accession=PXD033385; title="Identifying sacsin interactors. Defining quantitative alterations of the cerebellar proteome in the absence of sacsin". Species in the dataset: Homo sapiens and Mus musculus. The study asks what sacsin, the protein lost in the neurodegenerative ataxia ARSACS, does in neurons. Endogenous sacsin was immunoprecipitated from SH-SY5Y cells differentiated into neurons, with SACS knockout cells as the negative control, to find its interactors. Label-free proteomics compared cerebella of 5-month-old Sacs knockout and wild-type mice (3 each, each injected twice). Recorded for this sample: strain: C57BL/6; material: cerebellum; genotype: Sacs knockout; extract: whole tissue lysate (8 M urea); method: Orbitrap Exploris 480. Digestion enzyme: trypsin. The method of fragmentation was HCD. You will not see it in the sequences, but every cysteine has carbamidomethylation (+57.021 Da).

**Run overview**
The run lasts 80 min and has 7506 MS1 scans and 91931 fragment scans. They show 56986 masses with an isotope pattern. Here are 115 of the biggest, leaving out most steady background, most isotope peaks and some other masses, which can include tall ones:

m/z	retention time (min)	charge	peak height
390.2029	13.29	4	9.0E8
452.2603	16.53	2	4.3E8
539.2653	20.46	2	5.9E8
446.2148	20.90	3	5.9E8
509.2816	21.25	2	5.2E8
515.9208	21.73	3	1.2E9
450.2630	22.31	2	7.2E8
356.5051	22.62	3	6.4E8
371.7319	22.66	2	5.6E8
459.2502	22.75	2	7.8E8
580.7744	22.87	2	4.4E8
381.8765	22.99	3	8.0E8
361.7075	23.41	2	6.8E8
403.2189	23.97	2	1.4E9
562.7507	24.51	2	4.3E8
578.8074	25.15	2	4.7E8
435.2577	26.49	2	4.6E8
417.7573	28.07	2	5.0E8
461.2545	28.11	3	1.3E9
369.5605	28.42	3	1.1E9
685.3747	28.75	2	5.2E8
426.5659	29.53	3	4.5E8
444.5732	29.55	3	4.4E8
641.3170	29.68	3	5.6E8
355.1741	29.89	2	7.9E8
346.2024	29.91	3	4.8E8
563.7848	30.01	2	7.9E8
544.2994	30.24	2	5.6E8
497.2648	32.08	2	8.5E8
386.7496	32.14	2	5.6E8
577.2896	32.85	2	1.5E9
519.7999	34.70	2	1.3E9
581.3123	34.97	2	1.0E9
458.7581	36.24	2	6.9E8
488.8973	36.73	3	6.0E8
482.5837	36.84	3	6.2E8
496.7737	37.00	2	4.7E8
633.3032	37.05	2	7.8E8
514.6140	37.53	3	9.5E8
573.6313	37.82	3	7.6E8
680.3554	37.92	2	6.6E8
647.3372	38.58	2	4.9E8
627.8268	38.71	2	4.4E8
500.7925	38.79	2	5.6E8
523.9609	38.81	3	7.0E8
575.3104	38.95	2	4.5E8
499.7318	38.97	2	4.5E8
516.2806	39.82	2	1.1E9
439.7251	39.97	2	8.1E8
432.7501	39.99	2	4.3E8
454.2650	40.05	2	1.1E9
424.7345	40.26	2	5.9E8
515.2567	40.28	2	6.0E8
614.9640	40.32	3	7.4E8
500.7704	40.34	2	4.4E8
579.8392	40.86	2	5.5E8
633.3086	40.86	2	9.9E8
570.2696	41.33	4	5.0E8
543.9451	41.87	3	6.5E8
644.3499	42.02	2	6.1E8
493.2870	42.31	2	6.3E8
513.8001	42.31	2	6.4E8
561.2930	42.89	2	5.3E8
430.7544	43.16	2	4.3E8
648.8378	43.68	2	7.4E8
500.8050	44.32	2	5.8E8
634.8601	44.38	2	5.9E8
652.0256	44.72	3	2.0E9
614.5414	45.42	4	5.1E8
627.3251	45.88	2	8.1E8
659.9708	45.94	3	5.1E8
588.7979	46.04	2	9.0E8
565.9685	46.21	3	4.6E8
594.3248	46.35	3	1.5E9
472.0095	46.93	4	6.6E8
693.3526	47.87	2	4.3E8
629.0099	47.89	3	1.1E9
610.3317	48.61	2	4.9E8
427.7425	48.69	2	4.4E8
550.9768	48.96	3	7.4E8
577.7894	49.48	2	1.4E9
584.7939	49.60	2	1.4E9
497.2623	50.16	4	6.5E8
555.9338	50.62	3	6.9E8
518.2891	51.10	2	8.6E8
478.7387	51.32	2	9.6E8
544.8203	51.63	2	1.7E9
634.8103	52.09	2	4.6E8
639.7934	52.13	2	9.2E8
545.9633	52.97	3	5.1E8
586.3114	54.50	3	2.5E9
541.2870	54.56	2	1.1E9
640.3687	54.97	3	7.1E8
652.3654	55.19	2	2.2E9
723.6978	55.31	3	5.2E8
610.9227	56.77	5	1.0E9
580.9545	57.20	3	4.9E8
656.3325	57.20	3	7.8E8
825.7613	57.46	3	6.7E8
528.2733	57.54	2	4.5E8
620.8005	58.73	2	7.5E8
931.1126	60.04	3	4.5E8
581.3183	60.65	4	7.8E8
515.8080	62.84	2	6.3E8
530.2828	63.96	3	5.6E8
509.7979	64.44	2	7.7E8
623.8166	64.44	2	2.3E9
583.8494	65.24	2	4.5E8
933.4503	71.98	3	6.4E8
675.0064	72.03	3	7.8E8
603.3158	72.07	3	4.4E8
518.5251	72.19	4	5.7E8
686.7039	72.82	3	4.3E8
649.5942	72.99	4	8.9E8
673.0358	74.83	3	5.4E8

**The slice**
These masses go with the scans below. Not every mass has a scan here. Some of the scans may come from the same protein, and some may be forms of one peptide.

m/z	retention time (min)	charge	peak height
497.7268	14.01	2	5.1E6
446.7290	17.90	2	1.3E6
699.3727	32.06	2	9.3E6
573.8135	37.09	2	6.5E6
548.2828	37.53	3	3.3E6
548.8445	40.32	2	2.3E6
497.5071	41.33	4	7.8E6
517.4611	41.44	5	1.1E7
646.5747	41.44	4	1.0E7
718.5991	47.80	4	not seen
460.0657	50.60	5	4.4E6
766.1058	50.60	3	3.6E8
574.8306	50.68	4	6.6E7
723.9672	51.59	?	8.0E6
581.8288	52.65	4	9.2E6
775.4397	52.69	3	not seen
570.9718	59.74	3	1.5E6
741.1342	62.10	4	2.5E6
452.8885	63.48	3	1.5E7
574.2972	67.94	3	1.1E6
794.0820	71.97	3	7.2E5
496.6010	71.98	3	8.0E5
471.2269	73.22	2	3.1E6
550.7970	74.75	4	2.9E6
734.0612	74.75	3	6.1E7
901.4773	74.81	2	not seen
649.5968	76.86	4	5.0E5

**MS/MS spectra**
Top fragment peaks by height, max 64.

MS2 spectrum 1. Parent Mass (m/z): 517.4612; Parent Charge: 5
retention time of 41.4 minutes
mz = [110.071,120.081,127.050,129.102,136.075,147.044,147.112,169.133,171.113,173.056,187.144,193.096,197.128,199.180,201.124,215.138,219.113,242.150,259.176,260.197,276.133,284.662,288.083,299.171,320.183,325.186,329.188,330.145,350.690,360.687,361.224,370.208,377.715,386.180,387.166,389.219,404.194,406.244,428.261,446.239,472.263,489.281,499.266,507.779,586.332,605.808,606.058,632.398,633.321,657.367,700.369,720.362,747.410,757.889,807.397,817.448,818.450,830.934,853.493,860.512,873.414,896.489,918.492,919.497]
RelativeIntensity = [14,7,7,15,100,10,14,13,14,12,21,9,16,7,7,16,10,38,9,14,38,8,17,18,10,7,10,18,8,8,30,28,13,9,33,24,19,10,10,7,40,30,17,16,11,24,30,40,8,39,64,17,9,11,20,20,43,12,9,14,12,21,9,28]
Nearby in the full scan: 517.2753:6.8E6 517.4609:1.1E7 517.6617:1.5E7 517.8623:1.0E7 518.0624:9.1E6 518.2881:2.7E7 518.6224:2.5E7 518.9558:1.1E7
Marked peaks:
m/z 147.112: y1 +K
m/z 489.281: y4 +ERG
m/z 633.321: y6 +GS
m/z 720.362: y7 +S
m/z 360.687: y7^2
m/z 807.397: y8 +S
m/z 404.194: y8^2
m/z 830.934: y16^2
m/z 700.369: y20^3
m/z 129.102: y1-H2O
m/z 193.096: a2
m/z 110.071: immonium H
m/z 136.075: immonium Y
Hits: {"YGYTHLSTGDLLRAEVSSGSERGK": "90%"}
Source protein: Adenylate kinase isoenzyme 1 (Ak1, Q9R0Y5)
Likely co-fragmented peptide: SRLQTAPVPMPDLK/3 at m/z 518.29, with y2 260.197, b5 586.332, b6 657.367, b8 853.493, y8 896.489

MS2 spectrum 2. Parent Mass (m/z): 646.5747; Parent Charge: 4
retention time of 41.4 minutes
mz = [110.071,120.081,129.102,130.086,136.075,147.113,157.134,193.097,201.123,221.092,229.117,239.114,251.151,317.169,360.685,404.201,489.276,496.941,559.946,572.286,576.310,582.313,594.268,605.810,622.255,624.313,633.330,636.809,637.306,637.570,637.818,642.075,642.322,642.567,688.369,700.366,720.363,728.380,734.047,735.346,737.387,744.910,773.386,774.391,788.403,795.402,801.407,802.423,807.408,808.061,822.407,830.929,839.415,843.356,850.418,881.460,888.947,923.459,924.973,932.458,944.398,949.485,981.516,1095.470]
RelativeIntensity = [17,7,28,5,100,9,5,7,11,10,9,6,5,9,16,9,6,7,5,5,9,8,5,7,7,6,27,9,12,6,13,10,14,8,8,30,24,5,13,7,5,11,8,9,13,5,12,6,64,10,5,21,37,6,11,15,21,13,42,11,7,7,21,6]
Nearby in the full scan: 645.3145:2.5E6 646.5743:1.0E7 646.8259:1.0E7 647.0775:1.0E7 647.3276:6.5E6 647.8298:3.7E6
The same neutral mass as scan 1, in a different charge state and at about the same time. Recurring here: that scan's y1, y4, y6, y7, y7^2, y8^2, y16^2 and y20^3.
Marked peaks:
m/z 147.113: y1 +K
m/z 489.276: y4 +ERG
m/z 576.310: y5 +S
m/z 633.330: y6 +G
m/z 317.169: y6^2
m/z 720.363: y7 +S
m/z 360.685: y7^2
m/z 404.201: y8^2 +S
m/z 688.369: y13^2
m/z 744.910: y14^2 +L
m/z 496.941: y14^3
m/z 802.423: y15^2 +D
m/z 830.929: y16^2 +G
m/z 881.460: y17^2 +T
m/z 924.973: y18^2 +S
m/z 981.516: y19^2 +L
m/z 700.366: y20^3 +H
m/z 734.047: y21^3 +T
m/z 788.403: y22^3 +Y
m/z 605.810: y23^4 +G
m/z 221.092: b2 +YG
m/z 622.255: b5 +YTH
m/z 735.346: b6 +L
m/z 1095.470: b10
m/z 839.415: b15^2
m/z 559.946: b15^3
m/z 888.947: b16^2 +V
m/z 932.458: b17^2 +S
m/z 129.102: y1-H2O
m/z 130.086: y1-NH3
m/z 923.459: b17-H2O^2
m/z 193.097: a2
m/z 594.268: a5
m/z 642.075: p-H2O^4
m/z 642.322: p-NH3^4
m/z 201.123: internal LS
m/z 229.117: internal DL
m/z 239.114: internal TH
m/z 251.151: internal HL
m/z 110.071: immonium H
m/z 136.075: immonium Y
m/z 642.567: p-NH3^4 13C
Hits: {"YGYTHLSTGDLLRAEVSSGSERGK": "99%"}
Source protein: Adenylate kinase isoenzyme 1 (Ak1, Q9R0Y5)

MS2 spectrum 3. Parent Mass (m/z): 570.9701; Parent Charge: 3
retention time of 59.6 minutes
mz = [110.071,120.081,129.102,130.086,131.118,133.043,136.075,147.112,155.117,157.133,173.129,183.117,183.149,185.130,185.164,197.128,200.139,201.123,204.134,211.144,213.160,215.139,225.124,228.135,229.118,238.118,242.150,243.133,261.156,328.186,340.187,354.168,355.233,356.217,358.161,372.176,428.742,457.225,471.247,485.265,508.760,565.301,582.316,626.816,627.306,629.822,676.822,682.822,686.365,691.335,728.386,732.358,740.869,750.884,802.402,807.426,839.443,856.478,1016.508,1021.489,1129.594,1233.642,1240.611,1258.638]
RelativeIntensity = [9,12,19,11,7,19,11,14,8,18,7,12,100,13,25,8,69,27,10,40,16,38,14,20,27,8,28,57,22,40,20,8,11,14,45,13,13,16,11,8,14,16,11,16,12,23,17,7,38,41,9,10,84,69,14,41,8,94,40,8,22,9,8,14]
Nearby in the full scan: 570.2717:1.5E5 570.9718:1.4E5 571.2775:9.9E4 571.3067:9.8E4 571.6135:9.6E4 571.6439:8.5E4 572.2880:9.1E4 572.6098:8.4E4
Marked peaks:
m/z 147.112: y1 +K
m/z 204.134: y2 +G
m/z 261.156: y3 +G
m/z 856.478: y8
m/z 428.742: y8^2
m/z 1016.508: y9 +C
m/z 508.760: y9^2
m/z 1129.594: y10 +L
m/z 565.301: y10^2
m/z 1258.638: y11 +E
m/z 629.822: y11^2
m/z 686.365: y12^2 +L
m/z 750.884: y13^2 +E
m/z 807.426: y14^2 +L
m/z 211.144: b2 +PL
m/z 340.187: b3 +E
m/z 582.316: b5 +LE
m/z 129.102: y1-H2O
m/z 130.086: y1-NH3
m/z 183.149: a2
m/z 215.139: internal LE-CO
m/z 225.124: internal LE-H2O
m/z 243.133: internal LE
m/z 354.168: internal ELE-H2O
m/z 356.217: internal LEL
m/z 372.176: internal ELE
m/z 133.043: immonium C(cam)
Hits: {"PLELELCPGRWVGGK": "99%"}
Source protein: N-acetylneuraminate-9-phosphate synthase (Nans, Q99J77)

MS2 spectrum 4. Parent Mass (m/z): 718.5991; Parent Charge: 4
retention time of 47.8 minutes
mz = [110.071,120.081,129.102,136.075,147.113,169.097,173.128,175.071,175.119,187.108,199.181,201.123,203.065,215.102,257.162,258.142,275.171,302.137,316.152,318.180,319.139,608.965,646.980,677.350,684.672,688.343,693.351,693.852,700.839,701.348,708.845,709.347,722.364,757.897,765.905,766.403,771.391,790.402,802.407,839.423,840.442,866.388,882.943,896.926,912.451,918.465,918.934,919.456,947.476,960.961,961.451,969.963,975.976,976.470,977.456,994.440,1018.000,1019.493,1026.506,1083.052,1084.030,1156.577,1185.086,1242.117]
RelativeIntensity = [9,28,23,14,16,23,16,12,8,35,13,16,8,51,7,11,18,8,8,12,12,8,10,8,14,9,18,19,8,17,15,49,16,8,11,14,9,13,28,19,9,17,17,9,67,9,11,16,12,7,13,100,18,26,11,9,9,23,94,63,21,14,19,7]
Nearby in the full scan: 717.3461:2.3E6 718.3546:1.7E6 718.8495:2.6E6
Marked peaks:
m/z 147.113: y1 +K
m/z 275.171: y2 +Q
m/z 866.388: y7
m/z 994.440: y8 +Q
m/z 802.407: y13^2
m/z 912.451: y15^2 +GY
m/z 969.963: y16^2 +D
m/z 646.980: y16^3
m/z 1026.506: y17^2 +I
m/z 684.672: y17^3
m/z 1083.052: y18^2 +L
m/z 722.364: y18^3
m/z 1156.577: y19^2 +F
m/z 771.391: y19^3
m/z 1185.086: y20^2 +G
m/z 790.402: y20^3
m/z 1242.117: y21^2 +N
m/z 215.102: b2 +VD
m/z 302.137: b3 +S
m/z 688.343: b19^3
m/z 129.102: y1-H2O
m/z 257.162: y2-H2O
m/z 258.142: y2-NH3
m/z 960.961: y16-H2O^2
m/z 961.451: y16-NH3^2
m/z 1018.000: y17-NH3^2
m/z 187.108: a2
m/z 175.071: internal SS
m/z 203.065: internal DS
m/z 318.180: internal GFL
m/z 319.139: internal NGF
m/z 120.081: immonium F
m/z 136.075: immonium Y
Hits: {"VDSSNGFLIDGYPREVKQGEEFEQK": "99%"}
Source protein: Adenylate kinase isoenzyme 1 (Ak1, Q9R0Y5)

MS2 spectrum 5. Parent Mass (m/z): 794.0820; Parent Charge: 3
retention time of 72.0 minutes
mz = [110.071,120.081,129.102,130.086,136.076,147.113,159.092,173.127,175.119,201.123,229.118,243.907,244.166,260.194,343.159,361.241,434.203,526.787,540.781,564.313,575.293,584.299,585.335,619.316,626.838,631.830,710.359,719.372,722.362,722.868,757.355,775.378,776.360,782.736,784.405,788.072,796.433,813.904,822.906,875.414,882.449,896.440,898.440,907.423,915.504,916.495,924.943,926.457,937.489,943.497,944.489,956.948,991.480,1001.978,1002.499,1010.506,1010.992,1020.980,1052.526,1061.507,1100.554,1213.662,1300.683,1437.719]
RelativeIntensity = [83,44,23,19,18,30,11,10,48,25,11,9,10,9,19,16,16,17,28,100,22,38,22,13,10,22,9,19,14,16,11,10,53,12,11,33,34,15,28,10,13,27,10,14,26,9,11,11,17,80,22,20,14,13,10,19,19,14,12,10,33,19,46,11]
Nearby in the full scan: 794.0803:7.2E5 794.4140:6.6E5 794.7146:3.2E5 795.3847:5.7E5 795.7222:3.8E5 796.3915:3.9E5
Marked peaks:
m/z 147.113: y1 +K
m/z 260.194: y2 +L
m/z 361.241: y3 +T
m/z 937.489: y8
m/z 1100.554: y9 +Y
m/z 1213.662: y10 +L
m/z 1300.683: y11 +S
m/z 1437.719: y12 +H
m/z 719.372: y12^2
m/z 898.440: y15^2 +PNF
m/z 585.335: b5
m/z 796.433: b7 +PN
m/z 943.497: b8 +F
m/z 540.781: b9^2 +H
m/z 584.299: b10^2 +S
m/z 722.362: b12^2 +LY
m/z 822.906: b14^2 +SN
m/z 896.440: b15^2 +F
m/z 1010.506: b17^2 +LD
m/z 129.102: y1-H2O
m/z 130.086: y1-NH3
m/z 710.359: y12-H2O^2
m/z 784.405: y13-NH3^2
m/z 1010.992: y17-NH3^2
m/z 120.081: b2-NH3^2
m/z 926.457: b8-NH3
m/z 575.293: b10-H2O^2
m/z 631.830: b11-H2O^2
m/z 813.904: b14-H2O^2
m/z 944.489: b16-NH3^2
m/z 1001.978: b17-NH3^2
m/z 1052.526: b18-NH3^2
m/z 915.504: a8
m/z 788.072: p-H2O^3
m/z 173.127: internal SI-CO
m/z 201.123: internal SI
m/z 229.118: internal LD
m/z 110.071: immonium H
m/z 136.076: immonium Y
m/z 722.868: b12^2 13C
Hits: {"RVSIEPNFHSLYSNFLDTLK": "99%"}
Source protein: CCR4-NOT transcription complex subunit 1 (Cnot1, Q6ZQ08)

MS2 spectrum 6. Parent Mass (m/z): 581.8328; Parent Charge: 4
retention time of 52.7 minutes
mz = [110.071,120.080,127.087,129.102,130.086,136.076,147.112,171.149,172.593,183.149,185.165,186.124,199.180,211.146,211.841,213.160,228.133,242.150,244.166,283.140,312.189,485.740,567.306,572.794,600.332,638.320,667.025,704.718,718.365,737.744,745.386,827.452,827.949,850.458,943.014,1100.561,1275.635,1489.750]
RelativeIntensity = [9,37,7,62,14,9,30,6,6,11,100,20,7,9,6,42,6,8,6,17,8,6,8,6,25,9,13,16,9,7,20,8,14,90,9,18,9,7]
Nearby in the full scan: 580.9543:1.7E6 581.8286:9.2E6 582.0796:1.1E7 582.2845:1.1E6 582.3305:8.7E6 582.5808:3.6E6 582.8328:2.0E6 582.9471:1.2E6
Marked peaks:
m/z 147.112: y1 +K
m/z 600.332: y5
m/z 1275.635: y10
m/z 638.320: y10^2
m/z 1489.750: y12 +TI
m/z 745.386: y12^2
m/z 850.458: y14^2 +PI
m/z 567.306: y14^3
m/z 943.014: y16^2 +GK
m/z 667.025: y17^3 +N
m/z 704.718: y18^3 +I
m/z 737.744: y19^3 +V
m/z 213.160: b2 +LV
m/z 129.102: y1-H2O
m/z 130.086: y1-NH3
m/z 185.165: a2
m/z 183.149: internal PI-CO
m/z 186.124: internal GK
m/z 211.146: internal PI
m/z 228.133: internal IN
m/z 120.080: immonium F
Hits: {"LVINGKPITIFQERDPT(fo)NIK": "35%", "another sequence or form": "65%"}
Source protein: Glyceraldehyde-3-phosphate dehydrogenase (Gapdh, P16858), if the peptide is right

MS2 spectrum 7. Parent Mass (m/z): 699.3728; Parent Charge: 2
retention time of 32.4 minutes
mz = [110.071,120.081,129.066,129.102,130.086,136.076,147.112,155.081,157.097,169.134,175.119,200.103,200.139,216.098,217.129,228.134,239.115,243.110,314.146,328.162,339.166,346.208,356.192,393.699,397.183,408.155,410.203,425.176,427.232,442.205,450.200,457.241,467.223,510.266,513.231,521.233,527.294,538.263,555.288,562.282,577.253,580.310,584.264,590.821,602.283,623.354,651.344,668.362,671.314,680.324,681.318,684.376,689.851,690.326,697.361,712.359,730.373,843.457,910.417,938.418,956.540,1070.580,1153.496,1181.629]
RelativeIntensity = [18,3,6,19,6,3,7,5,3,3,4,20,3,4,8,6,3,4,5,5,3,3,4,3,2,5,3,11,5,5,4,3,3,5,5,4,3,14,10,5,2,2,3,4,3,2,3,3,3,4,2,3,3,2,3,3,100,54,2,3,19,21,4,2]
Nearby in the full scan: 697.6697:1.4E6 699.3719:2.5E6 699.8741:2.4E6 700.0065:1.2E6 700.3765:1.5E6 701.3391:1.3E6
Marked peaks:
m/z 147.112: y1 +K
m/z 346.208: y4 +GAA
m/z 562.282: y6 +ST(fo)
m/z 730.373: y8 +PA
m/z 843.457: y9 +I
m/z 956.540: y10 +I
m/z 1070.580: y11 +N
m/z 129.066: b2 +GA
m/z 200.103: b3 +A
m/z 328.162: b4 +Q
m/z 442.205: b5 +N
m/z 555.288: b6 +I
m/z 129.102: y1-H2O
m/z 130.086: y1-NH3
m/z 200.139: y2-H2O
m/z 457.241: y5-H2O
m/z 712.359: y8-H2O
m/z 590.821: y12-H2O^2
m/z 425.176: b5-NH3
m/z 538.263: b6-NH3
m/z 651.344: b7-NH3
m/z 527.294: a6
m/z 228.134: internal NI
m/z 243.110: internal QN
m/z 314.146: internal AQN
m/z 356.192: internal QNI
m/z 427.232: internal AQNI
m/z 513.231: internal PAST(fo)GA
Hits: {"GAAQNIIPAST(fo)GAAK": "60%", "GAAQNIIPAS(fo)TGAAK": "30%"}
Source protein: Glyceraldehyde-3-phosphate dehydrogenase (Gapdh, P16858)

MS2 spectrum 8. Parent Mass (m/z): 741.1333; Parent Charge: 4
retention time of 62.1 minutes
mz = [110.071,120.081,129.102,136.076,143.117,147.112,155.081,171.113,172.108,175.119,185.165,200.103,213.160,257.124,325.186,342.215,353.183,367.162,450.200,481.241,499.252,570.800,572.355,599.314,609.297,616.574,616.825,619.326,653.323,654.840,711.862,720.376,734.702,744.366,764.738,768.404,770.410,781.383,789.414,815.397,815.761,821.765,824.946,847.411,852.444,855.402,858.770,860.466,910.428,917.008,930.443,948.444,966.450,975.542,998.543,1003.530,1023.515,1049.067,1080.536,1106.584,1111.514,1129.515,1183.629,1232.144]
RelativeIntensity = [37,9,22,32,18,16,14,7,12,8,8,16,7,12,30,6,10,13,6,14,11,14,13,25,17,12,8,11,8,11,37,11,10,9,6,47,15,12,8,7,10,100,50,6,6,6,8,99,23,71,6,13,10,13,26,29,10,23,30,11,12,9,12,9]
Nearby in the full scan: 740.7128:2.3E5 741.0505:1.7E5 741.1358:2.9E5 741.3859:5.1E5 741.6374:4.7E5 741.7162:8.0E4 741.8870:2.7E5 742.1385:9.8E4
Marked peaks:
m/z 175.119: y1 +R
m/z 572.355: y5
m/z 619.326: y11^2
m/z 654.840: y12^2 +A
m/z 711.862: y13^2 +N
m/z 768.404: y14^2 +L
m/z 824.946: y15^2 +L
m/z 860.466: y16^2 +A
m/z 917.008: y17^2 +L
m/z 998.543: y18^2 +Y
m/z 1049.067: y19^2 +T
m/z 1106.584: y20^2 +D
m/z 770.410: y21^3 +P
m/z 1183.629: y22^2 +G
m/z 789.414: y22^3
m/z 1232.144: y23^2 +P
m/z 821.765: y23^3
m/z 200.103: b2 +QA
m/z 257.124: b3 +G
m/z 499.252: b5 +IE
m/z 653.323: b7 +PG
m/z 966.450: b10 +PDT
m/z 1129.515: b11 +Y
m/z 353.183: b4-NH3
m/z 481.241: b5-H2O
m/z 948.444: b10-H2O
m/z 1111.514: b11-H2O
m/z 172.108: a2
m/z 143.117: internal GI-CO
m/z 155.081: internal PG
m/z 171.113: internal GI
m/z 367.162: internal PGPD
m/z 110.071: immonium H
m/z 136.076: immonium Y
Hits: {"QAGIEPGPDTYLALLNAHAERGDIGQVR": "99%"}
Source protein: Leucine-rich PPR motif-containing protein, mitochondrial (Lrpprc, Q6PB66)

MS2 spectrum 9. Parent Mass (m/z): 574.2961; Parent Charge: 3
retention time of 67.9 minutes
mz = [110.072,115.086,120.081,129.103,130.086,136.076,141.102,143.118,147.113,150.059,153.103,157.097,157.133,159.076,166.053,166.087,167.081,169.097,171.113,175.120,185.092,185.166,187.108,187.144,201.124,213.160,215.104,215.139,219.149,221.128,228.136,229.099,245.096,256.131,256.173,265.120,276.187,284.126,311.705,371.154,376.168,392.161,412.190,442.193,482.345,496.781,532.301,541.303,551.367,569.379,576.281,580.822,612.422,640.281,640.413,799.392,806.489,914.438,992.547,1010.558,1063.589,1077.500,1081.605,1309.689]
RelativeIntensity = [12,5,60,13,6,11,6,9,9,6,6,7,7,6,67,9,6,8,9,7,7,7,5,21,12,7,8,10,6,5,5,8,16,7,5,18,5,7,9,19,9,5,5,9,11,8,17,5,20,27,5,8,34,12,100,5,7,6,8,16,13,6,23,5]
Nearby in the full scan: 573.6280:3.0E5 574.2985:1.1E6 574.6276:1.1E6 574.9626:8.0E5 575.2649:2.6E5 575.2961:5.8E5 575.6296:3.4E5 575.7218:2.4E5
Marked peaks:
m/z 166.053: y1 +M(ox)
m/z 265.120: y2 +V
m/z 412.190: y3 +F
m/z 640.281: y5 +PM
m/z 256.173: b2 +RV
m/z 482.345: b4 +II
m/z 569.379: b5 +S
m/z 640.413: b6 +A
m/z 1010.558: b10
m/z 1081.605: b11 +A
m/z 541.303: b11^2
m/z 1309.689: b13 +PM
m/z 201.124: y2-CH4SO
m/z 576.281: y5-CH4SO
m/z 120.081: b2-NH3^2
m/z 551.367: b5-H2O
m/z 276.187: b5-H2O^2
m/z 311.705: b6-H2O^2
m/z 806.489: b8-H2O
m/z 992.547: b10-H2O
m/z 496.781: b10-H2O^2
m/z 1063.589: b11-H2O
m/z 532.301: b11-H2O^2
m/z 580.822: b12-H2O^2
m/z 612.422: a6
m/z 141.102: internal AP-CO
m/z 157.097: internal PS-CO
m/z 159.076: internal SA
m/z 167.081: internal PS-H2O
m/z 169.097: internal AP
m/z 185.092: internal PS
m/z 185.166: internal VI-CO
m/z 213.160: internal VI
m/z 229.099: internal PM
m/z 256.131: internal SAP
m/z 284.126: internal DAP
m/z 371.154: internal PSAD
m/z 376.168: internal PMF
m/z 442.193: internal PSADA
Hits: {"RVIISAPSADAPMFVM(ox)": "99%"}
Source protein: Glyceraldehyde-3-phosphate dehydrogenase (Gapdh, P16858)

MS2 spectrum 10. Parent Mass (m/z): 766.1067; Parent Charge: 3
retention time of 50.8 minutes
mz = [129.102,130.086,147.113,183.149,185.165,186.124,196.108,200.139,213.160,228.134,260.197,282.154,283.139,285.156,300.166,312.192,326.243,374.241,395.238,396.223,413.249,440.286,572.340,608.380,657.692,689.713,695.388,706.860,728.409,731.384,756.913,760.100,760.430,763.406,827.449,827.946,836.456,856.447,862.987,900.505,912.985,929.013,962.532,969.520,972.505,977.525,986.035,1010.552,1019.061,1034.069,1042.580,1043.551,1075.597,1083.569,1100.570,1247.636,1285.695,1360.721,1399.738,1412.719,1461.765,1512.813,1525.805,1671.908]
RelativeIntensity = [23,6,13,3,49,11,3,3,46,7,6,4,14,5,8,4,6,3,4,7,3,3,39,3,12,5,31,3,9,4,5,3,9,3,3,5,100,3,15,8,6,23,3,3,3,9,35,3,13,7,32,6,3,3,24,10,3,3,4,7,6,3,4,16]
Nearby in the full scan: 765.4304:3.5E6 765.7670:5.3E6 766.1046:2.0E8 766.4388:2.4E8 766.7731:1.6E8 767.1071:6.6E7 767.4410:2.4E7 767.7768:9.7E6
Marked peaks:
m/z 147.113: y1 +K
m/z 260.197: y2 +I
m/z 374.241: y3 +N
m/z 572.340: y5 +PT
m/z 972.505: y8 +ERD
m/z 1100.570: y9 +Q
m/z 1247.636: y10 +F
m/z 1360.721: y11 +I
m/z 1461.765: y12 +T
m/z 731.384: y12^2
m/z 1671.908: y14 +PI
m/z 836.456: y14^2
m/z 900.505: y15^2 +K
m/z 929.013: y16^2 +G
m/z 986.035: y17^2 +N
m/z 657.692: y17^3
m/z 1042.580: y18^2 +I
m/z 695.388: y18^3
m/z 728.409: y19^3 +V
m/z 213.160: b2 +LV
m/z 326.243: b3 +I
m/z 440.286: b4 +N
m/z 862.987: b15^2
m/z 1019.061: b18^2 +PTN
m/z 1075.597: b19^2 +I
m/z 129.102: y1-H2O
m/z 130.086: y1-NH3
m/z 827.449: y14-H2O^2
m/z 827.946: y14-NH3^2
m/z 977.525: y17-NH3^2
m/z 1034.069: y18-NH3^2
m/z 608.380: b6-NH3
m/z 1010.552: b18-NH3^2
m/z 185.165: a2
m/z 760.100: p-H2O^3
m/z 760.430: p-NH3^3
m/z 186.124: internal GK
m/z 200.139: internal IN-CO
m/z 228.134: internal IN
m/z 285.156: internal ING
m/z 300.166: internal NGK
m/z 312.192: internal PIT
m/z 413.249: internal INGK
Hits: {"LVINGKPITIFQERDPTNIK": "99%"}
Source protein: Glyceraldehyde-3-phosphate dehydrogenase (Gapdh, P16858)

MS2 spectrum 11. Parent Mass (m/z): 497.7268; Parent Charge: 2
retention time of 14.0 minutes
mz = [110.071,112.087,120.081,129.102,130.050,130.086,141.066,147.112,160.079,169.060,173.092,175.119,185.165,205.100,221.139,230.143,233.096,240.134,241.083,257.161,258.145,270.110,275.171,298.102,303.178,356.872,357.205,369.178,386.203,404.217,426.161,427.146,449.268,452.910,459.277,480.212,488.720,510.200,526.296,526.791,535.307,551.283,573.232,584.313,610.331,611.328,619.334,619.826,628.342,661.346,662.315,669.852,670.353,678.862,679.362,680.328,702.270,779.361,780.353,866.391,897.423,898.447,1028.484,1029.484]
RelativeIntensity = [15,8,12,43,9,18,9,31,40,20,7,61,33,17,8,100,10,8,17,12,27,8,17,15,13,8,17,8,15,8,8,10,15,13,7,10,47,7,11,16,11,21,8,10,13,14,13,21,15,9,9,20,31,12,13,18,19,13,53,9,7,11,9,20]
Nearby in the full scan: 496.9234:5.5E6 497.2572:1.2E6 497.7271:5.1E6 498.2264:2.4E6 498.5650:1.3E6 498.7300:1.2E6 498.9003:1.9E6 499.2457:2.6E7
Compared with scan 4, the neutral mass is about 1876.93 Da lighter. Recurring here: that scan's y1, y2 and y7.
Marked peaks:
m/z 147.112: y1 +K
m/z 275.171: y2 +Q
m/z 404.217: y3 +E
m/z 551.283: y4 +F
m/z 680.328: y5 +E
m/z 866.391: y7 +GE
m/z 129.102: y1-H2O
m/z 130.086: y1-NH3
m/z 257.161: y2-H2O
m/z 258.145: y2-NH3
m/z 386.203: y3-H2O
m/z 662.315: y5-H2O
m/z 169.060: b2-NH3
m/z 298.102: b3-NH3
m/z 426.161: b4-H2O
m/z 427.146: b4-NH3
m/z 573.232: b5-H2O
m/z 702.270: b6-H2O
m/z 488.720: p-H2O^2
m/z 120.081: immonium F
Hits: {"QGEEFEQK": "99%"}
Source protein: Adenylate kinase isoenzyme 1 (Ak1, Q9R0Y5)

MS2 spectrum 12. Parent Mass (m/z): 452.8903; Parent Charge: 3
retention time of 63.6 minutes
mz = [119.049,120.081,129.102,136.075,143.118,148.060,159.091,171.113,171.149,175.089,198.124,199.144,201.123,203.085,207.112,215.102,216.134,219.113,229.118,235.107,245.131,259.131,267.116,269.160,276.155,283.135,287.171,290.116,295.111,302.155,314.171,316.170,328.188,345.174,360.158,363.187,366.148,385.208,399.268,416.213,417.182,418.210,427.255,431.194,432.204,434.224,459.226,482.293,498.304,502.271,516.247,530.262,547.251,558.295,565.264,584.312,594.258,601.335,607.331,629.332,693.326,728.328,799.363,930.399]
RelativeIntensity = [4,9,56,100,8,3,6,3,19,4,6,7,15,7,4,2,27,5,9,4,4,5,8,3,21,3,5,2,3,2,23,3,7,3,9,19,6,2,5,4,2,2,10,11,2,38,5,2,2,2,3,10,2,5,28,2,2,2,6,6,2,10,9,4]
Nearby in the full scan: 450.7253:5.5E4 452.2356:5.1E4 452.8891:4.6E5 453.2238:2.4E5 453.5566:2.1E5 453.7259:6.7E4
Marked peaks:
m/z 148.060: y1 +E
m/z 276.155: y2 +K
m/z 363.187: y3 +S
m/z 434.224: y4 +A
m/z 565.264: y5 +M
m/z 283.135: y5^2
m/z 728.328: y6 +Y
m/z 799.363: y7 +A
m/z 930.399: y8 +M
m/z 199.144: b2 +VV
m/z 314.171: b3 +D
m/z 427.255: b4 +L
m/z 558.295: b5 +M
m/z 629.332: b6 +A
m/z 259.131: y2-NH3
m/z 345.174: y3-H2O
m/z 416.213: y4-H2O
m/z 547.251: y5-H2O
m/z 171.149: a2
m/z 601.335: a6
m/z 175.089: internal MA-CO
m/z 198.124: internal SK-H2O
m/z 201.123: internal DL-CO
m/z 203.085: internal MA
m/z 207.112: internal AY-CO
m/z 215.102: internal VD
m/z 216.134: internal SK
m/z 229.118: internal DL
m/z 235.107: internal AY
m/z 245.131: internal LM
m/z 267.116: internal YM-CO
m/z 269.160: internal ASK-H2O
m/z 287.171: internal ASK
m/z 290.116: internal MAS
m/z 295.111: internal YM
m/z 316.170: internal LMA
m/z 328.188: internal VDL
m/z 360.158: internal DLM
m/z 366.148: internal MAY
m/z 418.210: internal MASK
m/z 431.194: internal DLMA
m/z 459.226: internal VDLM
m/z 136.075: immonium Y
Hits: {"VVDLMAYMASKE": "99%"}
Source protein: Glyceraldehyde-3-phosphate dehydrogenase (Gapdh, P16858)

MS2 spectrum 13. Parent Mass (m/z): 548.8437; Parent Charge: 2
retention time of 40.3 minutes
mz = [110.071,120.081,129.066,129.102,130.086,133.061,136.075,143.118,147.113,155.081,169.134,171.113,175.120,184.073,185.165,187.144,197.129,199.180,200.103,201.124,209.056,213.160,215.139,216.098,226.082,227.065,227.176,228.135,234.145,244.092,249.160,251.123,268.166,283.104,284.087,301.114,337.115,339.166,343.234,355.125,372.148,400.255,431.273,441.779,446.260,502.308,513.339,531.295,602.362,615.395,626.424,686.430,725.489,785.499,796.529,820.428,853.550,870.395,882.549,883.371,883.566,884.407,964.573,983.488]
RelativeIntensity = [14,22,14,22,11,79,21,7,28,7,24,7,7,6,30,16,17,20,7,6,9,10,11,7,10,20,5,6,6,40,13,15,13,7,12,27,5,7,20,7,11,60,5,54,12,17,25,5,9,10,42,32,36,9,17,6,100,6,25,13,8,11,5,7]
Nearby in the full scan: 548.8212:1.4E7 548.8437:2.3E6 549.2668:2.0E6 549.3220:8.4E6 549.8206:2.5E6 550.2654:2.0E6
Marked peaks:
m/z 147.113: y1 +K
m/z 431.273: y4 +AGR
m/z 502.308: y5 +A
m/z 615.395: y6 +I
m/z 686.430: y7 +A
m/z 785.499: y8 +V
m/z 882.549: y9 +P
m/z 441.779: y9^2
m/z 215.139: b2 +LT
m/z 129.102: y1-H2O
m/z 130.086: y1-NH3
m/z 197.129: b2-H2O
m/z 187.144: a2
m/z 200.103: internal AAG
m/z 268.166: internal PVA
Hits: {"LTPVAIAAGRK": "99%"}
Source protein: Glutathione reductase, mitochondrial (Gsr, P47791)

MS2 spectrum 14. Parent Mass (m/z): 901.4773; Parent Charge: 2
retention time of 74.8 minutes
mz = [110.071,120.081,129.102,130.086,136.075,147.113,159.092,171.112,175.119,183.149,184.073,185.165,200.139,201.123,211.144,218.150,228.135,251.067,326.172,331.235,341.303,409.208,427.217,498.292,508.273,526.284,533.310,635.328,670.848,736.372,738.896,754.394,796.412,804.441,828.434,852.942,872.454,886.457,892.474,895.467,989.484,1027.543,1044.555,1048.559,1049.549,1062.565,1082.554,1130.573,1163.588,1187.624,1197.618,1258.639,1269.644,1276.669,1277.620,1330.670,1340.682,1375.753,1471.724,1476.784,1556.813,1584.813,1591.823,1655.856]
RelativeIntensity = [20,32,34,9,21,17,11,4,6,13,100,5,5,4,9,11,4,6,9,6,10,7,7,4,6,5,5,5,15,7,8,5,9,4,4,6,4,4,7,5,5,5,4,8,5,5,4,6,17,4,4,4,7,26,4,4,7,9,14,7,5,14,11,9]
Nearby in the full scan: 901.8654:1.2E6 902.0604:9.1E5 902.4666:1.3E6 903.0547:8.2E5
Marked peaks:
m/z 147.113: y1 +K
m/z 218.150: y2 +A
m/z 331.235: y3 +L
m/z 533.310: y5 +AM
m/z 804.441: y7 +RD
m/z 1048.559: y9 +ML
m/z 1163.588: y10 +D
m/z 1276.669: y11 +L
m/z 1375.753: y12 +V
m/z 1476.784: y13 +T
m/z 738.896: y13^2
m/z 1591.823: y14 +D
m/z 796.412: y14^2
m/z 852.942: y15^2 +L
m/z 211.144: b2 +PL
m/z 326.172: b3 +D
m/z 427.217: b4 +T
m/z 526.284: b5 +V
m/z 754.394: b7 +LD
m/z 1269.644: b11
m/z 635.328: b11^2
m/z 1340.682: b12 +A
m/z 670.848: b12^2
m/z 1471.724: b13 +M
m/z 736.372: b13^2
m/z 1584.813: b14 +L
m/z 1655.856: b15 +A
m/z 828.434: b15^2
m/z 129.102: y1-H2O
m/z 130.086: y1-NH3
m/z 200.139: y2-H2O
m/z 201.123: y2-NH3
m/z 409.208: b4-H2O
m/z 508.273: b5-H2O
m/z 183.149: a2
m/z 498.292: a5
m/z 1556.813: a14
m/z 892.474: p-H2O^2
Hits: {"PLDTVLDMLRDAMLAK": "99%"}
Source protein: Adenylate kinase isoenzyme 1 (Ak1, Q9R0Y5)

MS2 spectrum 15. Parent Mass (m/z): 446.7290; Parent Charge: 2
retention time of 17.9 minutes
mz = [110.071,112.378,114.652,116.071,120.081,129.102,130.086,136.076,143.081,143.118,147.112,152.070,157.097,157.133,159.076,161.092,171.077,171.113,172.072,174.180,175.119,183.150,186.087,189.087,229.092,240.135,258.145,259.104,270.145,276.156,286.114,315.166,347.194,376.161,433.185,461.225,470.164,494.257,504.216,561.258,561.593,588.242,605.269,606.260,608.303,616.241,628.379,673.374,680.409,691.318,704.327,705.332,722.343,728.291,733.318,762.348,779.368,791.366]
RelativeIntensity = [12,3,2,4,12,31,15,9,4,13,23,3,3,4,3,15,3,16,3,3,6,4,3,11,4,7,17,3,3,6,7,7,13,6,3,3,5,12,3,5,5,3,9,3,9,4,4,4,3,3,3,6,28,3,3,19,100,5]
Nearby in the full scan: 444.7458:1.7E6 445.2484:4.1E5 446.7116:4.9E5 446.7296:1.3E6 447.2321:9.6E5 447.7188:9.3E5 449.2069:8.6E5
Marked peaks:
m/z 147.112: y1 +K
m/z 276.156: y2 +E
m/z 347.194: y3 +A
m/z 494.257: y4 +F
m/z 608.303: y5 +N
m/z 722.343: y6 +N
m/z 779.368: y7 +G
m/z 171.113: b2 +LG
m/z 129.102: y1-H2O
m/z 130.086: y1-NH3
m/z 258.145: y2-H2O
m/z 704.327: y6-H2O
m/z 762.348: y7-NH3
m/z 143.118: a2
m/z 172.072: internal GN
m/z 229.092: internal NN
m/z 286.114: internal GNN
m/z 376.161: internal NNF
m/z 433.185: internal GNNF
m/z 120.081: immonium F
Hits: {"LGNNFAEK": "99%"}
Source protein: Neuronal vesicle trafficking-associated protein 1 (Nsg1, Q62092)

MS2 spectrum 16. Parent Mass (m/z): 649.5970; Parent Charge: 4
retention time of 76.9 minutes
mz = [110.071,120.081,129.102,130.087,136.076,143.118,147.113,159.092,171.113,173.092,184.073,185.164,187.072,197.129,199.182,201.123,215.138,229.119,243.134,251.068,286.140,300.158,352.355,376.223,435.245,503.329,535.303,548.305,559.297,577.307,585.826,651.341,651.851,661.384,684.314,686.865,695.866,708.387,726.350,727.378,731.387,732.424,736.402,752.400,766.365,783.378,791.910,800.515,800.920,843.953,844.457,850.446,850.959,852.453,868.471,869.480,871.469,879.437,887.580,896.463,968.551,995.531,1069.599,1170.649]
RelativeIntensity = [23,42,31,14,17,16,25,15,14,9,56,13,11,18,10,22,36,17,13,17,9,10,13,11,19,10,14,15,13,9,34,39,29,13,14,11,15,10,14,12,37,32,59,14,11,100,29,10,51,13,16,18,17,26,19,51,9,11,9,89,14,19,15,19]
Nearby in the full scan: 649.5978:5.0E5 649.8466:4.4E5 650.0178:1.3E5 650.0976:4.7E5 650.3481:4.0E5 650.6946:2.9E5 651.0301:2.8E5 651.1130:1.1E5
Marked peaks:
m/z 147.113: y1 +K
m/z 376.223: y3 +TQ
m/z 548.305: y5 +TA
m/z 661.384: y6 +I
m/z 732.424: y7 +A
m/z 869.480: y8 +H
m/z 435.245: y8^2
m/z 968.551: y9 +V
m/z 1069.599: y10 +T
m/z 535.303: y10^2
m/z 1170.649: y11 +T
m/z 585.826: y11^2
m/z 651.341: y12^2 +M
m/z 736.402: y14^2 +GL
m/z 800.920: y15^2 +E
m/z 726.350: b6
m/z 783.378: b7 +G
m/z 896.463: b8 +I
m/z 995.531: b9 +V
m/z 129.102: y1-H2O
m/z 130.087: y1-NH3
m/z 852.453: y8-NH3
m/z 791.910: y15-H2O^2
m/z 879.437: b8-NH3
m/z 185.164: a2
m/z 868.471: a8
m/z 143.118: internal GI-CO
m/z 171.113: internal GI
m/z 173.092: internal TA
m/z 187.072: internal EG
m/z 197.129: internal IT-H2O
m/z 201.123: internal TV
m/z 215.138: internal IT
m/z 229.119: internal VE
m/z 286.140: internal VEG
m/z 300.158: internal EGL
m/z 110.071: immonium H
m/z 120.081: immonium F
Hits: {"VIHDNFGIVEGLMTTVHAITATQK": "99%"}
Source protein: Glyceraldehyde-3-phosphate dehydrogenase (Gapdh, P16858)

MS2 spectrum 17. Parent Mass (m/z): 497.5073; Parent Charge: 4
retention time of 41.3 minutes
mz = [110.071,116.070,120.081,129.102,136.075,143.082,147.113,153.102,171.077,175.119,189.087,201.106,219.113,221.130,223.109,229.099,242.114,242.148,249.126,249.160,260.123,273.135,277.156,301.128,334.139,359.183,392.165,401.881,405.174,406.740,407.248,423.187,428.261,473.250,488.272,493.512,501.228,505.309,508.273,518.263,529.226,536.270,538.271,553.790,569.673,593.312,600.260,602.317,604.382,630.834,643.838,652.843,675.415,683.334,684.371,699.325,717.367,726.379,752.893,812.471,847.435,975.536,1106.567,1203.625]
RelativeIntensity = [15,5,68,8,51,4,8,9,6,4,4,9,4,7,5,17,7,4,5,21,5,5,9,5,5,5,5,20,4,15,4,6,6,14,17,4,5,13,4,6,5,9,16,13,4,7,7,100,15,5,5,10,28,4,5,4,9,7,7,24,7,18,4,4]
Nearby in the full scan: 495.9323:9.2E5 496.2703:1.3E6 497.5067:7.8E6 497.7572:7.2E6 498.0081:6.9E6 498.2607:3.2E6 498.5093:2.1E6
Marked peaks:
m/z 147.113: y1 +K
m/z 505.309: y4 +TTR
m/z 604.382: y5 +V
m/z 675.415: y6 +A
m/z 812.471: y7 +H
m/z 406.740: y7^2
m/z 975.536: y8 +Y
m/z 488.272: y8^2
m/z 1106.567: y9 +M
m/z 553.790: y9^2
m/z 1203.625: y10 +P
m/z 602.317: y10^2
m/z 401.881: y10^3
m/z 652.843: y11^2 +T
m/z 726.379: y12^2 +F
m/z 508.273: y13^3 +A
m/z 277.156: b2 +IY
m/z 536.270: b5 +STA
m/z 683.334: b6 +F
m/z 129.102: y1-H2O
m/z 593.312: y10-H2O^2
m/z 643.838: y11-H2O^2
m/z 717.367: y12-H2O^2
m/z 752.893: y13-H2O^2
m/z 847.435: y15-NH3^2
m/z 518.263: b5-H2O
m/z 249.160: a2
m/z 171.077: internal ST-H2O
m/z 189.087: internal ST
m/z 201.106: internal PM-CO
m/z 219.113: internal AF
m/z 229.099: internal PM
m/z 242.114: internal STA-H2O
m/z 260.123: internal STA
m/z 273.135: internal YH-CO
m/z 301.128: internal YH
m/z 392.165: internal PMY
m/z 423.187: internal YSTA
m/z 529.226: internal PMYH
m/z 600.260: internal PMYHA
m/z 699.325: internal PMYHAV
m/z 110.071: immonium H
m/z 120.081: immonium F
m/z 136.075: immonium Y
Hits: {"IYSTAFTPMYHAVTTRK": "99%"}
Source protein: Glutathione reductase, mitochondrial (Gsr, P47791)

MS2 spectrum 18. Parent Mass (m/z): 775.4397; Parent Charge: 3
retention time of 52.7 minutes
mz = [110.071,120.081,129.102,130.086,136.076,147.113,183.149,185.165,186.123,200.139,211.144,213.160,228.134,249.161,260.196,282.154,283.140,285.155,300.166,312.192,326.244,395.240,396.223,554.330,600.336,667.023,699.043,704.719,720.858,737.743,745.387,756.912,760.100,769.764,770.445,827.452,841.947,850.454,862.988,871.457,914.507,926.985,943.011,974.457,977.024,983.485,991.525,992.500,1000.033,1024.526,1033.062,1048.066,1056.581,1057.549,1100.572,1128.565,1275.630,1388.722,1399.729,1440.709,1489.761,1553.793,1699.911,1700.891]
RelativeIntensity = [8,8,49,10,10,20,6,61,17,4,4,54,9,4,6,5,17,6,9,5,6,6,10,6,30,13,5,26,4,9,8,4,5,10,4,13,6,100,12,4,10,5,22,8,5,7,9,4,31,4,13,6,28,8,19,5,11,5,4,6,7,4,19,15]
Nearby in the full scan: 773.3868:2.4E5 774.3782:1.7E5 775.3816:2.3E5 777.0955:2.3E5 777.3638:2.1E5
Against scan 10, this peptide measures about 28.00 Da heavier. Shared peaks include scan 10's b2, b3, b15^2, y1 and y2. Shifted by that mass, divided by the ion's charge: scan 10's b18^2 to 1033.062, y5 to 600.336, y9 to 1128.565, y10 to 1275.630, y11 to 1388.722.
Marked peaks:
m/z 147.113: y1 +K
m/z 260.196: y2 +I
m/z 600.336: y5 +PT(fo)N
m/z 871.457: y7 +RD
m/z 1128.565: y9 +QE
m/z 1275.630: y10 +F
m/z 1388.722: y11 +I
m/z 1489.761: y12 +T
m/z 745.387: y12^2
m/z 1699.911: y14 +PI
m/z 850.454: y14^2
m/z 914.507: y15^2 +K
m/z 943.011: y16^2 +G
m/z 1000.033: y17^2 +N
m/z 667.023: y17^3
m/z 1056.581: y18^2 +I
m/z 704.719: y18^3
m/z 737.743: y19^3 +V
m/z 213.160: b2 +LV
m/z 326.244: b3 +I
m/z 862.988: b15^2
m/z 1033.062: b18^2 +PT(fo)N
m/z 129.102: y1-H2O
m/z 130.086: y1-NH3
m/z 983.485: y8-NH3
m/z 841.947: y14-NH3^2
m/z 991.525: y17-NH3^2
m/z 1048.066: y18-NH3^2
m/z 185.165: a2
m/z 769.764: p-NH3^3
m/z 183.149: internal PI-CO
m/z 186.123: internal GK
m/z 200.139: internal IN-CO
m/z 211.144: internal PI
m/z 228.134: internal IN
m/z 285.155: internal ING
m/z 300.166: internal NGK
m/z 312.192: internal PIT
m/z 120.081: immonium F
Hits: {"LVINGKPITIFQERDPT(fo)NIK": "85%", "another sequence or form": "15%"}
Source protein: Glyceraldehyde-3-phosphate dehydrogenase (Gapdh, P16858)

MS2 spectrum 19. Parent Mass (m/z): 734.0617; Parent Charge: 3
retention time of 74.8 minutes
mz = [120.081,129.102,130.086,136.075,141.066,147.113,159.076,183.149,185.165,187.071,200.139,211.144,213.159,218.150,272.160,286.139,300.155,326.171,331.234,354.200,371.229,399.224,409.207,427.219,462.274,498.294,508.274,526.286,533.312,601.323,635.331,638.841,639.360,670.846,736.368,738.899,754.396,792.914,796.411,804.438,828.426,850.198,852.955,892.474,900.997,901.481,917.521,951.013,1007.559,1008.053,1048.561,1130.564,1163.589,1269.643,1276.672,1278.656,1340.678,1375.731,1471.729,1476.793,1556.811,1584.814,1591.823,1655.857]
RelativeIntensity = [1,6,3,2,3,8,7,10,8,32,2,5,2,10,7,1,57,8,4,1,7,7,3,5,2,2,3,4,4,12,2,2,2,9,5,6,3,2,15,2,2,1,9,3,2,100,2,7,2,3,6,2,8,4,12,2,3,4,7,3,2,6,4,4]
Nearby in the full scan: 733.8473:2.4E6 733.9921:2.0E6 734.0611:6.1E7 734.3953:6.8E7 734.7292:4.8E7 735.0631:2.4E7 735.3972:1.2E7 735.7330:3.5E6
Compared with scan 14, the neutral mass is about 398.22 Da heavier. The peaks in common include that scan's y10, y11, y12, y13, y13^2, y14, y14^2 and y15^2.
Marked peaks:
m/z 147.113: y1 +K
m/z 218.150: y2 +A
m/z 331.234: y3 +L
m/z 462.274: y4 +M
m/z 533.312: y5 +A
m/z 804.438: y7 +RD
m/z 917.521: y8 +L
m/z 1048.561: y9 +M
m/z 1163.589: y10 +D
m/z 1276.672: y11 +L
m/z 638.841: y11^2
m/z 1375.731: y12 +V
m/z 1476.793: y13 +T
m/z 738.899: y13^2
m/z 1591.823: y14 +D
m/z 796.411: y14^2
m/z 852.955: y15^2 +L
m/z 901.481: y16^2 +P
m/z 951.013: y17^2 +V
m/z 1007.559: y18^2 +L
m/z 187.071: b2 +GE
m/z 300.155: b3 +L
m/z 399.224: b4 +V
m/z 129.102: y1-H2O
m/z 130.086: y1-NH3
m/z 200.139: y2-H2O
m/z 892.474: y16-H2O^2
m/z 159.076: a2
m/z 272.160: a3
m/z 371.229: a4
m/z 183.149: internal PL-CO
m/z 185.165: internal LV-CO
m/z 211.144: internal PL
m/z 213.159: internal LV
m/z 326.171: internal PLD
m/z 427.219: internal PLDT
m/z 526.286: internal PLDTV
m/z 1008.053: y18^2 13C
Hits: {"GELVPLDTVLDMLRDAMLAK": "99%"}
Source protein: Adenylate kinase isoenzyme 1 (Ak1, Q9R0Y5)

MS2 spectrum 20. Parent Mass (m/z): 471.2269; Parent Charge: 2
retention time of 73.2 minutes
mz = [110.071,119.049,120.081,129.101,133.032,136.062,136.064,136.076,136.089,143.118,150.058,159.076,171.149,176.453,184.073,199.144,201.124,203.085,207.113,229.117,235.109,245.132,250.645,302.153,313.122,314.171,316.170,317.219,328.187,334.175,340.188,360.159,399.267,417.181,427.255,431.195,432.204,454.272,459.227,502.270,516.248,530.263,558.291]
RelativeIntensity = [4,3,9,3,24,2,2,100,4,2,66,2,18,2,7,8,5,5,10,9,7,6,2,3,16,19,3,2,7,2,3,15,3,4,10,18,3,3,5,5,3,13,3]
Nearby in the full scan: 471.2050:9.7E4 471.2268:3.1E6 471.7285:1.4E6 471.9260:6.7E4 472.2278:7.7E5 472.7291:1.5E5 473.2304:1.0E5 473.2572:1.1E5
Relative to scan 12, the neutral mass is about 415.21 Da lighter. The peaks in common include scan 12's b2, b3, b4 and b5. Moved by the same mass: scan 12's y5 to 150.058 (y1 here), y6 to 313.122 (y2 here).
Marked peaks:
m/z 150.058: y1 +M
m/z 313.122: y2 +Y
m/z 199.144: b2 +VV
m/z 314.171: b3 +D
m/z 427.255: b4 +L
m/z 558.291: b5 +M
m/z 171.149: a2
m/z 201.124: internal DL-CO
m/z 203.085: internal MA
m/z 207.113: internal AY-CO
m/z 229.117: internal DL
m/z 235.109: internal AY
m/z 245.132: internal LM
m/z 316.170: internal LMA
m/z 328.187: internal VDL
m/z 360.159: internal DLM
m/z 431.195: internal DLMA
m/z 459.227: internal VDLM
m/z 136.076: immonium Y
Hits: {"VVDLMAYM": "99%"}
Source protein: Glyceraldehyde-3-phosphate dehydrogenase (Gapdh, P16858)

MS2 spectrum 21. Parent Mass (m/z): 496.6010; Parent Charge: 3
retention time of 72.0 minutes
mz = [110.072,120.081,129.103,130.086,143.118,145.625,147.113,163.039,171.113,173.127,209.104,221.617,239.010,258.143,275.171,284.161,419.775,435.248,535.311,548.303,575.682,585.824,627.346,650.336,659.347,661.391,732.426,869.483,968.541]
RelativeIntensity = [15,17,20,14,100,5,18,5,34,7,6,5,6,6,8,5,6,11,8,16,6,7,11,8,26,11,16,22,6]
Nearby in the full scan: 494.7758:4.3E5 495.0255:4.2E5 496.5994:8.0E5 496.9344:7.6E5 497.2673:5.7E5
Against scan 16, the neutral mass is about 1107.58 Da lighter. Recurring here: scan 16's y5, y6, y7, y8, y8^2, y9, y10^2 and y11^2.
Marked peaks:
m/z 147.113: y1 +K
m/z 275.171: y2 +Q
m/z 548.303: y5 +TAT
m/z 661.391: y6 +I
m/z 732.426: y7 +A
m/z 869.483: y8 +H
m/z 435.248: y8^2
m/z 968.541: y9 +V
m/z 535.311: y10^2 +T
m/z 585.824: y11^2 +T
m/z 659.347: y12^2 +M(ox)
m/z 171.113: b2 +GL
m/z 129.103: y1-H2O
m/z 130.086: y1-NH3
m/z 258.143: y2-NH3
m/z 627.346: y12-CH4SO^2
m/z 650.336: y12-H2O^2
m/z 143.118: a2
m/z 209.104: internal HA
m/z 110.072: immonium H
Hits: {"GLM(ox)TTVHAITATQK": "99%"}
Source protein: Glyceraldehyde-3-phosphate dehydrogenase (Gapdh, P16858)

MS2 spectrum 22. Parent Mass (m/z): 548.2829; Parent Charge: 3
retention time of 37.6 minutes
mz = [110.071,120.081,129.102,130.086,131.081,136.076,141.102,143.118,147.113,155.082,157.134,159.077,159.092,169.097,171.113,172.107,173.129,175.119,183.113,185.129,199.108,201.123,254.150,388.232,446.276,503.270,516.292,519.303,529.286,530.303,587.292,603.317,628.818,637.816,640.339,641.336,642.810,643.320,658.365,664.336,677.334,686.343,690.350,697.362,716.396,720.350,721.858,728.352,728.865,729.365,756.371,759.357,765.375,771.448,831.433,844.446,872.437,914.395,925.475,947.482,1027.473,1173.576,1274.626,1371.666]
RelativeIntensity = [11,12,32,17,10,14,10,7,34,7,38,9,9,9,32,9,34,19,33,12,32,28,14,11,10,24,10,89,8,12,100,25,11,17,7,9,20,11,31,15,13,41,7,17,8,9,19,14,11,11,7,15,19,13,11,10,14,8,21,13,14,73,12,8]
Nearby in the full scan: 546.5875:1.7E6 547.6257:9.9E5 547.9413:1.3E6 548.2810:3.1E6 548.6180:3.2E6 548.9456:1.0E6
Marked peaks:
m/z 147.113: y1 +K
m/z 446.276: y3 +WI
m/z 690.350: y5 +ED
m/z 947.482: y7 +EK
m/z 1173.576: y9 +PE
m/z 587.292: y9^2
m/z 1274.626: y10 +T
m/z 637.816: y10^2
m/z 1371.666: y11 +P
m/z 686.343: y11^2
m/z 721.858: y12^2 +A
m/z 765.375: y13^2 +S
m/z 201.123: b2 +IS
m/z 129.102: y1-H2O
m/z 130.086: y1-NH3
m/z 677.334: y11-H2O^2
m/z 756.371: y13-H2O^2
m/z 183.113: b2-H2O
m/z 254.150: b3-H2O
m/z 173.129: a2
m/z 131.081: internal SA-CO
m/z 141.102: internal AP-CO
m/z 159.077: internal SA
m/z 169.097: internal AP
m/z 171.113: internal PT-CO
m/z 199.108: internal PT
m/z 159.092: immonium W
Hits: {"ISAPTPEEKEDWIK": "99%"}
Source protein: Cytohesin-1 (Cyth1, Q9QX11)

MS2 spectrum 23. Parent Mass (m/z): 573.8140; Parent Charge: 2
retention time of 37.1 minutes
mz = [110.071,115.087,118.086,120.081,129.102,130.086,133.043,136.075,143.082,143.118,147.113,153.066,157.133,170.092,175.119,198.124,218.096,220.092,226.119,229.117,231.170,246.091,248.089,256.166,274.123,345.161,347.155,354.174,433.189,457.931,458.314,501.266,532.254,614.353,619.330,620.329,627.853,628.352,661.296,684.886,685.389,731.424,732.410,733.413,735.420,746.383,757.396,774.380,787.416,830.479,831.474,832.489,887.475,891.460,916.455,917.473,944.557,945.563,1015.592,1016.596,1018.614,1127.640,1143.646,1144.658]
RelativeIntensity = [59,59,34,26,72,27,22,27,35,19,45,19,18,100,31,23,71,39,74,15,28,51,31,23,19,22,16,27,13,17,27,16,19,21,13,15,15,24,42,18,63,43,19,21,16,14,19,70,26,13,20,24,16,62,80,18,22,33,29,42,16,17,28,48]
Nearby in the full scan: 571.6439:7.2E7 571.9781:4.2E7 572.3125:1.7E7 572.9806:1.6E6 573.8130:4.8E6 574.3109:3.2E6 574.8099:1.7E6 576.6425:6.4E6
Marked peaks:
m/z 118.086: y1 +V
m/z 231.170: y2 +I
m/z 731.424: y7
m/z 891.460: y8 +C
m/z 143.082: b2 +AA
m/z 256.166: b3 +I
m/z 787.416: b8
m/z 916.455: b9 +E
m/z 115.087: a2
m/z 133.043: immonium C(cam)
Hits: {"AAICSGKVEIV": "99%"}
Source protein: Glyceraldehyde-3-phosphate dehydrogenase (Gapdh, P16858)

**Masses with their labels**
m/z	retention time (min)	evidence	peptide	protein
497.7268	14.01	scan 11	QGEEFEQK	Ak1
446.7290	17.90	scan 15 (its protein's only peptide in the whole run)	LGNNFAEK	Nsg1 (rests on one peptide)
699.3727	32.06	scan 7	GAAQNIIPAST(fo)GAAK (site uncertain)	Gapdh
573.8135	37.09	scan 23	AAICSGKVEIV	Gapdh
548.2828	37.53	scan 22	ISAPTPEEKEDWIK	Cyth1
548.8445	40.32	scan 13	LTPVAIAAGRK	Gsr
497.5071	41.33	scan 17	IYSTAFTPMYHAVTTRK	Gsr
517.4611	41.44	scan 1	YGYTHLSTGDLLRAEVSSGSERGK	Ak1
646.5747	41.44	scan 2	YGYTHLSTGDLLRAEVSSGSERGK	Ak1
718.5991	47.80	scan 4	VDSSNGFLIDGYPREVKQGEEFEQK	Ak1
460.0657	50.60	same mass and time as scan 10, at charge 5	LVINGKPITIFQERDPTNIK	Gapdh
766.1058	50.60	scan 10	LVINGKPITIFQERDPTNIK	Gapdh
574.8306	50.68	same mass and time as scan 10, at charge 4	LVINGKPITIFQERDPTNIK	Gapdh
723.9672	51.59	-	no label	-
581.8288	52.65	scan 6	LVINGKPITIFQERDPT(fo)NIK (only a guess)	Gapdh, if the peptide is right
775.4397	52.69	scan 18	LVINGKPITIFQERDPT(fo)NIK	Gapdh
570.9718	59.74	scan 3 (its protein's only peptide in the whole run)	PLELELCPGRWVGGK	Nans (rests on one peptide)
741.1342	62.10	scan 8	QAGIEPGPDTYLALLNAHAERGDIGQVR	Lrpprc
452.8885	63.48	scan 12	VVDLMAYMASKE	Gapdh
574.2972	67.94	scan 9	RVIISAPSADAPMFVM(ox)	Gapdh
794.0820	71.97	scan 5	RVSIEPNFHSLYSNFLDTLK	Cnot1
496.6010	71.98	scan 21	GLM(ox)TTVHAITATQK	Gapdh
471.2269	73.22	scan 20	VVDLMAYM	Gapdh
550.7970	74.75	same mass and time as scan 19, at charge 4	GELVPLDTVLDMLRDAMLAK	Ak1
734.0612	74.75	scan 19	GELVPLDTVLDMLRDAMLAK	Ak1
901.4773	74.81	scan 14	PLDTVLDMLRDAMLAK	Ak1
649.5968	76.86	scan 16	VIHDNFGIVEGLMTTVHAITATQK	Gapdh

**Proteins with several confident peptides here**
- Scans 1, 2, 4, 11, 14 and 19: 5 peptides of Adenylate kinase isoenzyme 1 (Ak1, Q9R0Y5). These scans cover residues 32-55 and 64-108 of its 194 residues.
- Scans 7, 9, 10, 12, 16, 18, 20, 21 and 23: 8 peptides of Glyceraldehyde-3-phosphate dehydrogenase (Gapdh, P16858). These scans cover residues 19-29, 65-84, 116-131, 161-184, 199-213 and 322-333 of its 333 residues. Scan 6 may belong here too.
- Scans 13 and 17: 2 peptides of Glutathione reductase, mitochondrial (Gsr, P47791). These scans cover residues 360-370 and 420-436 of its 500 residues.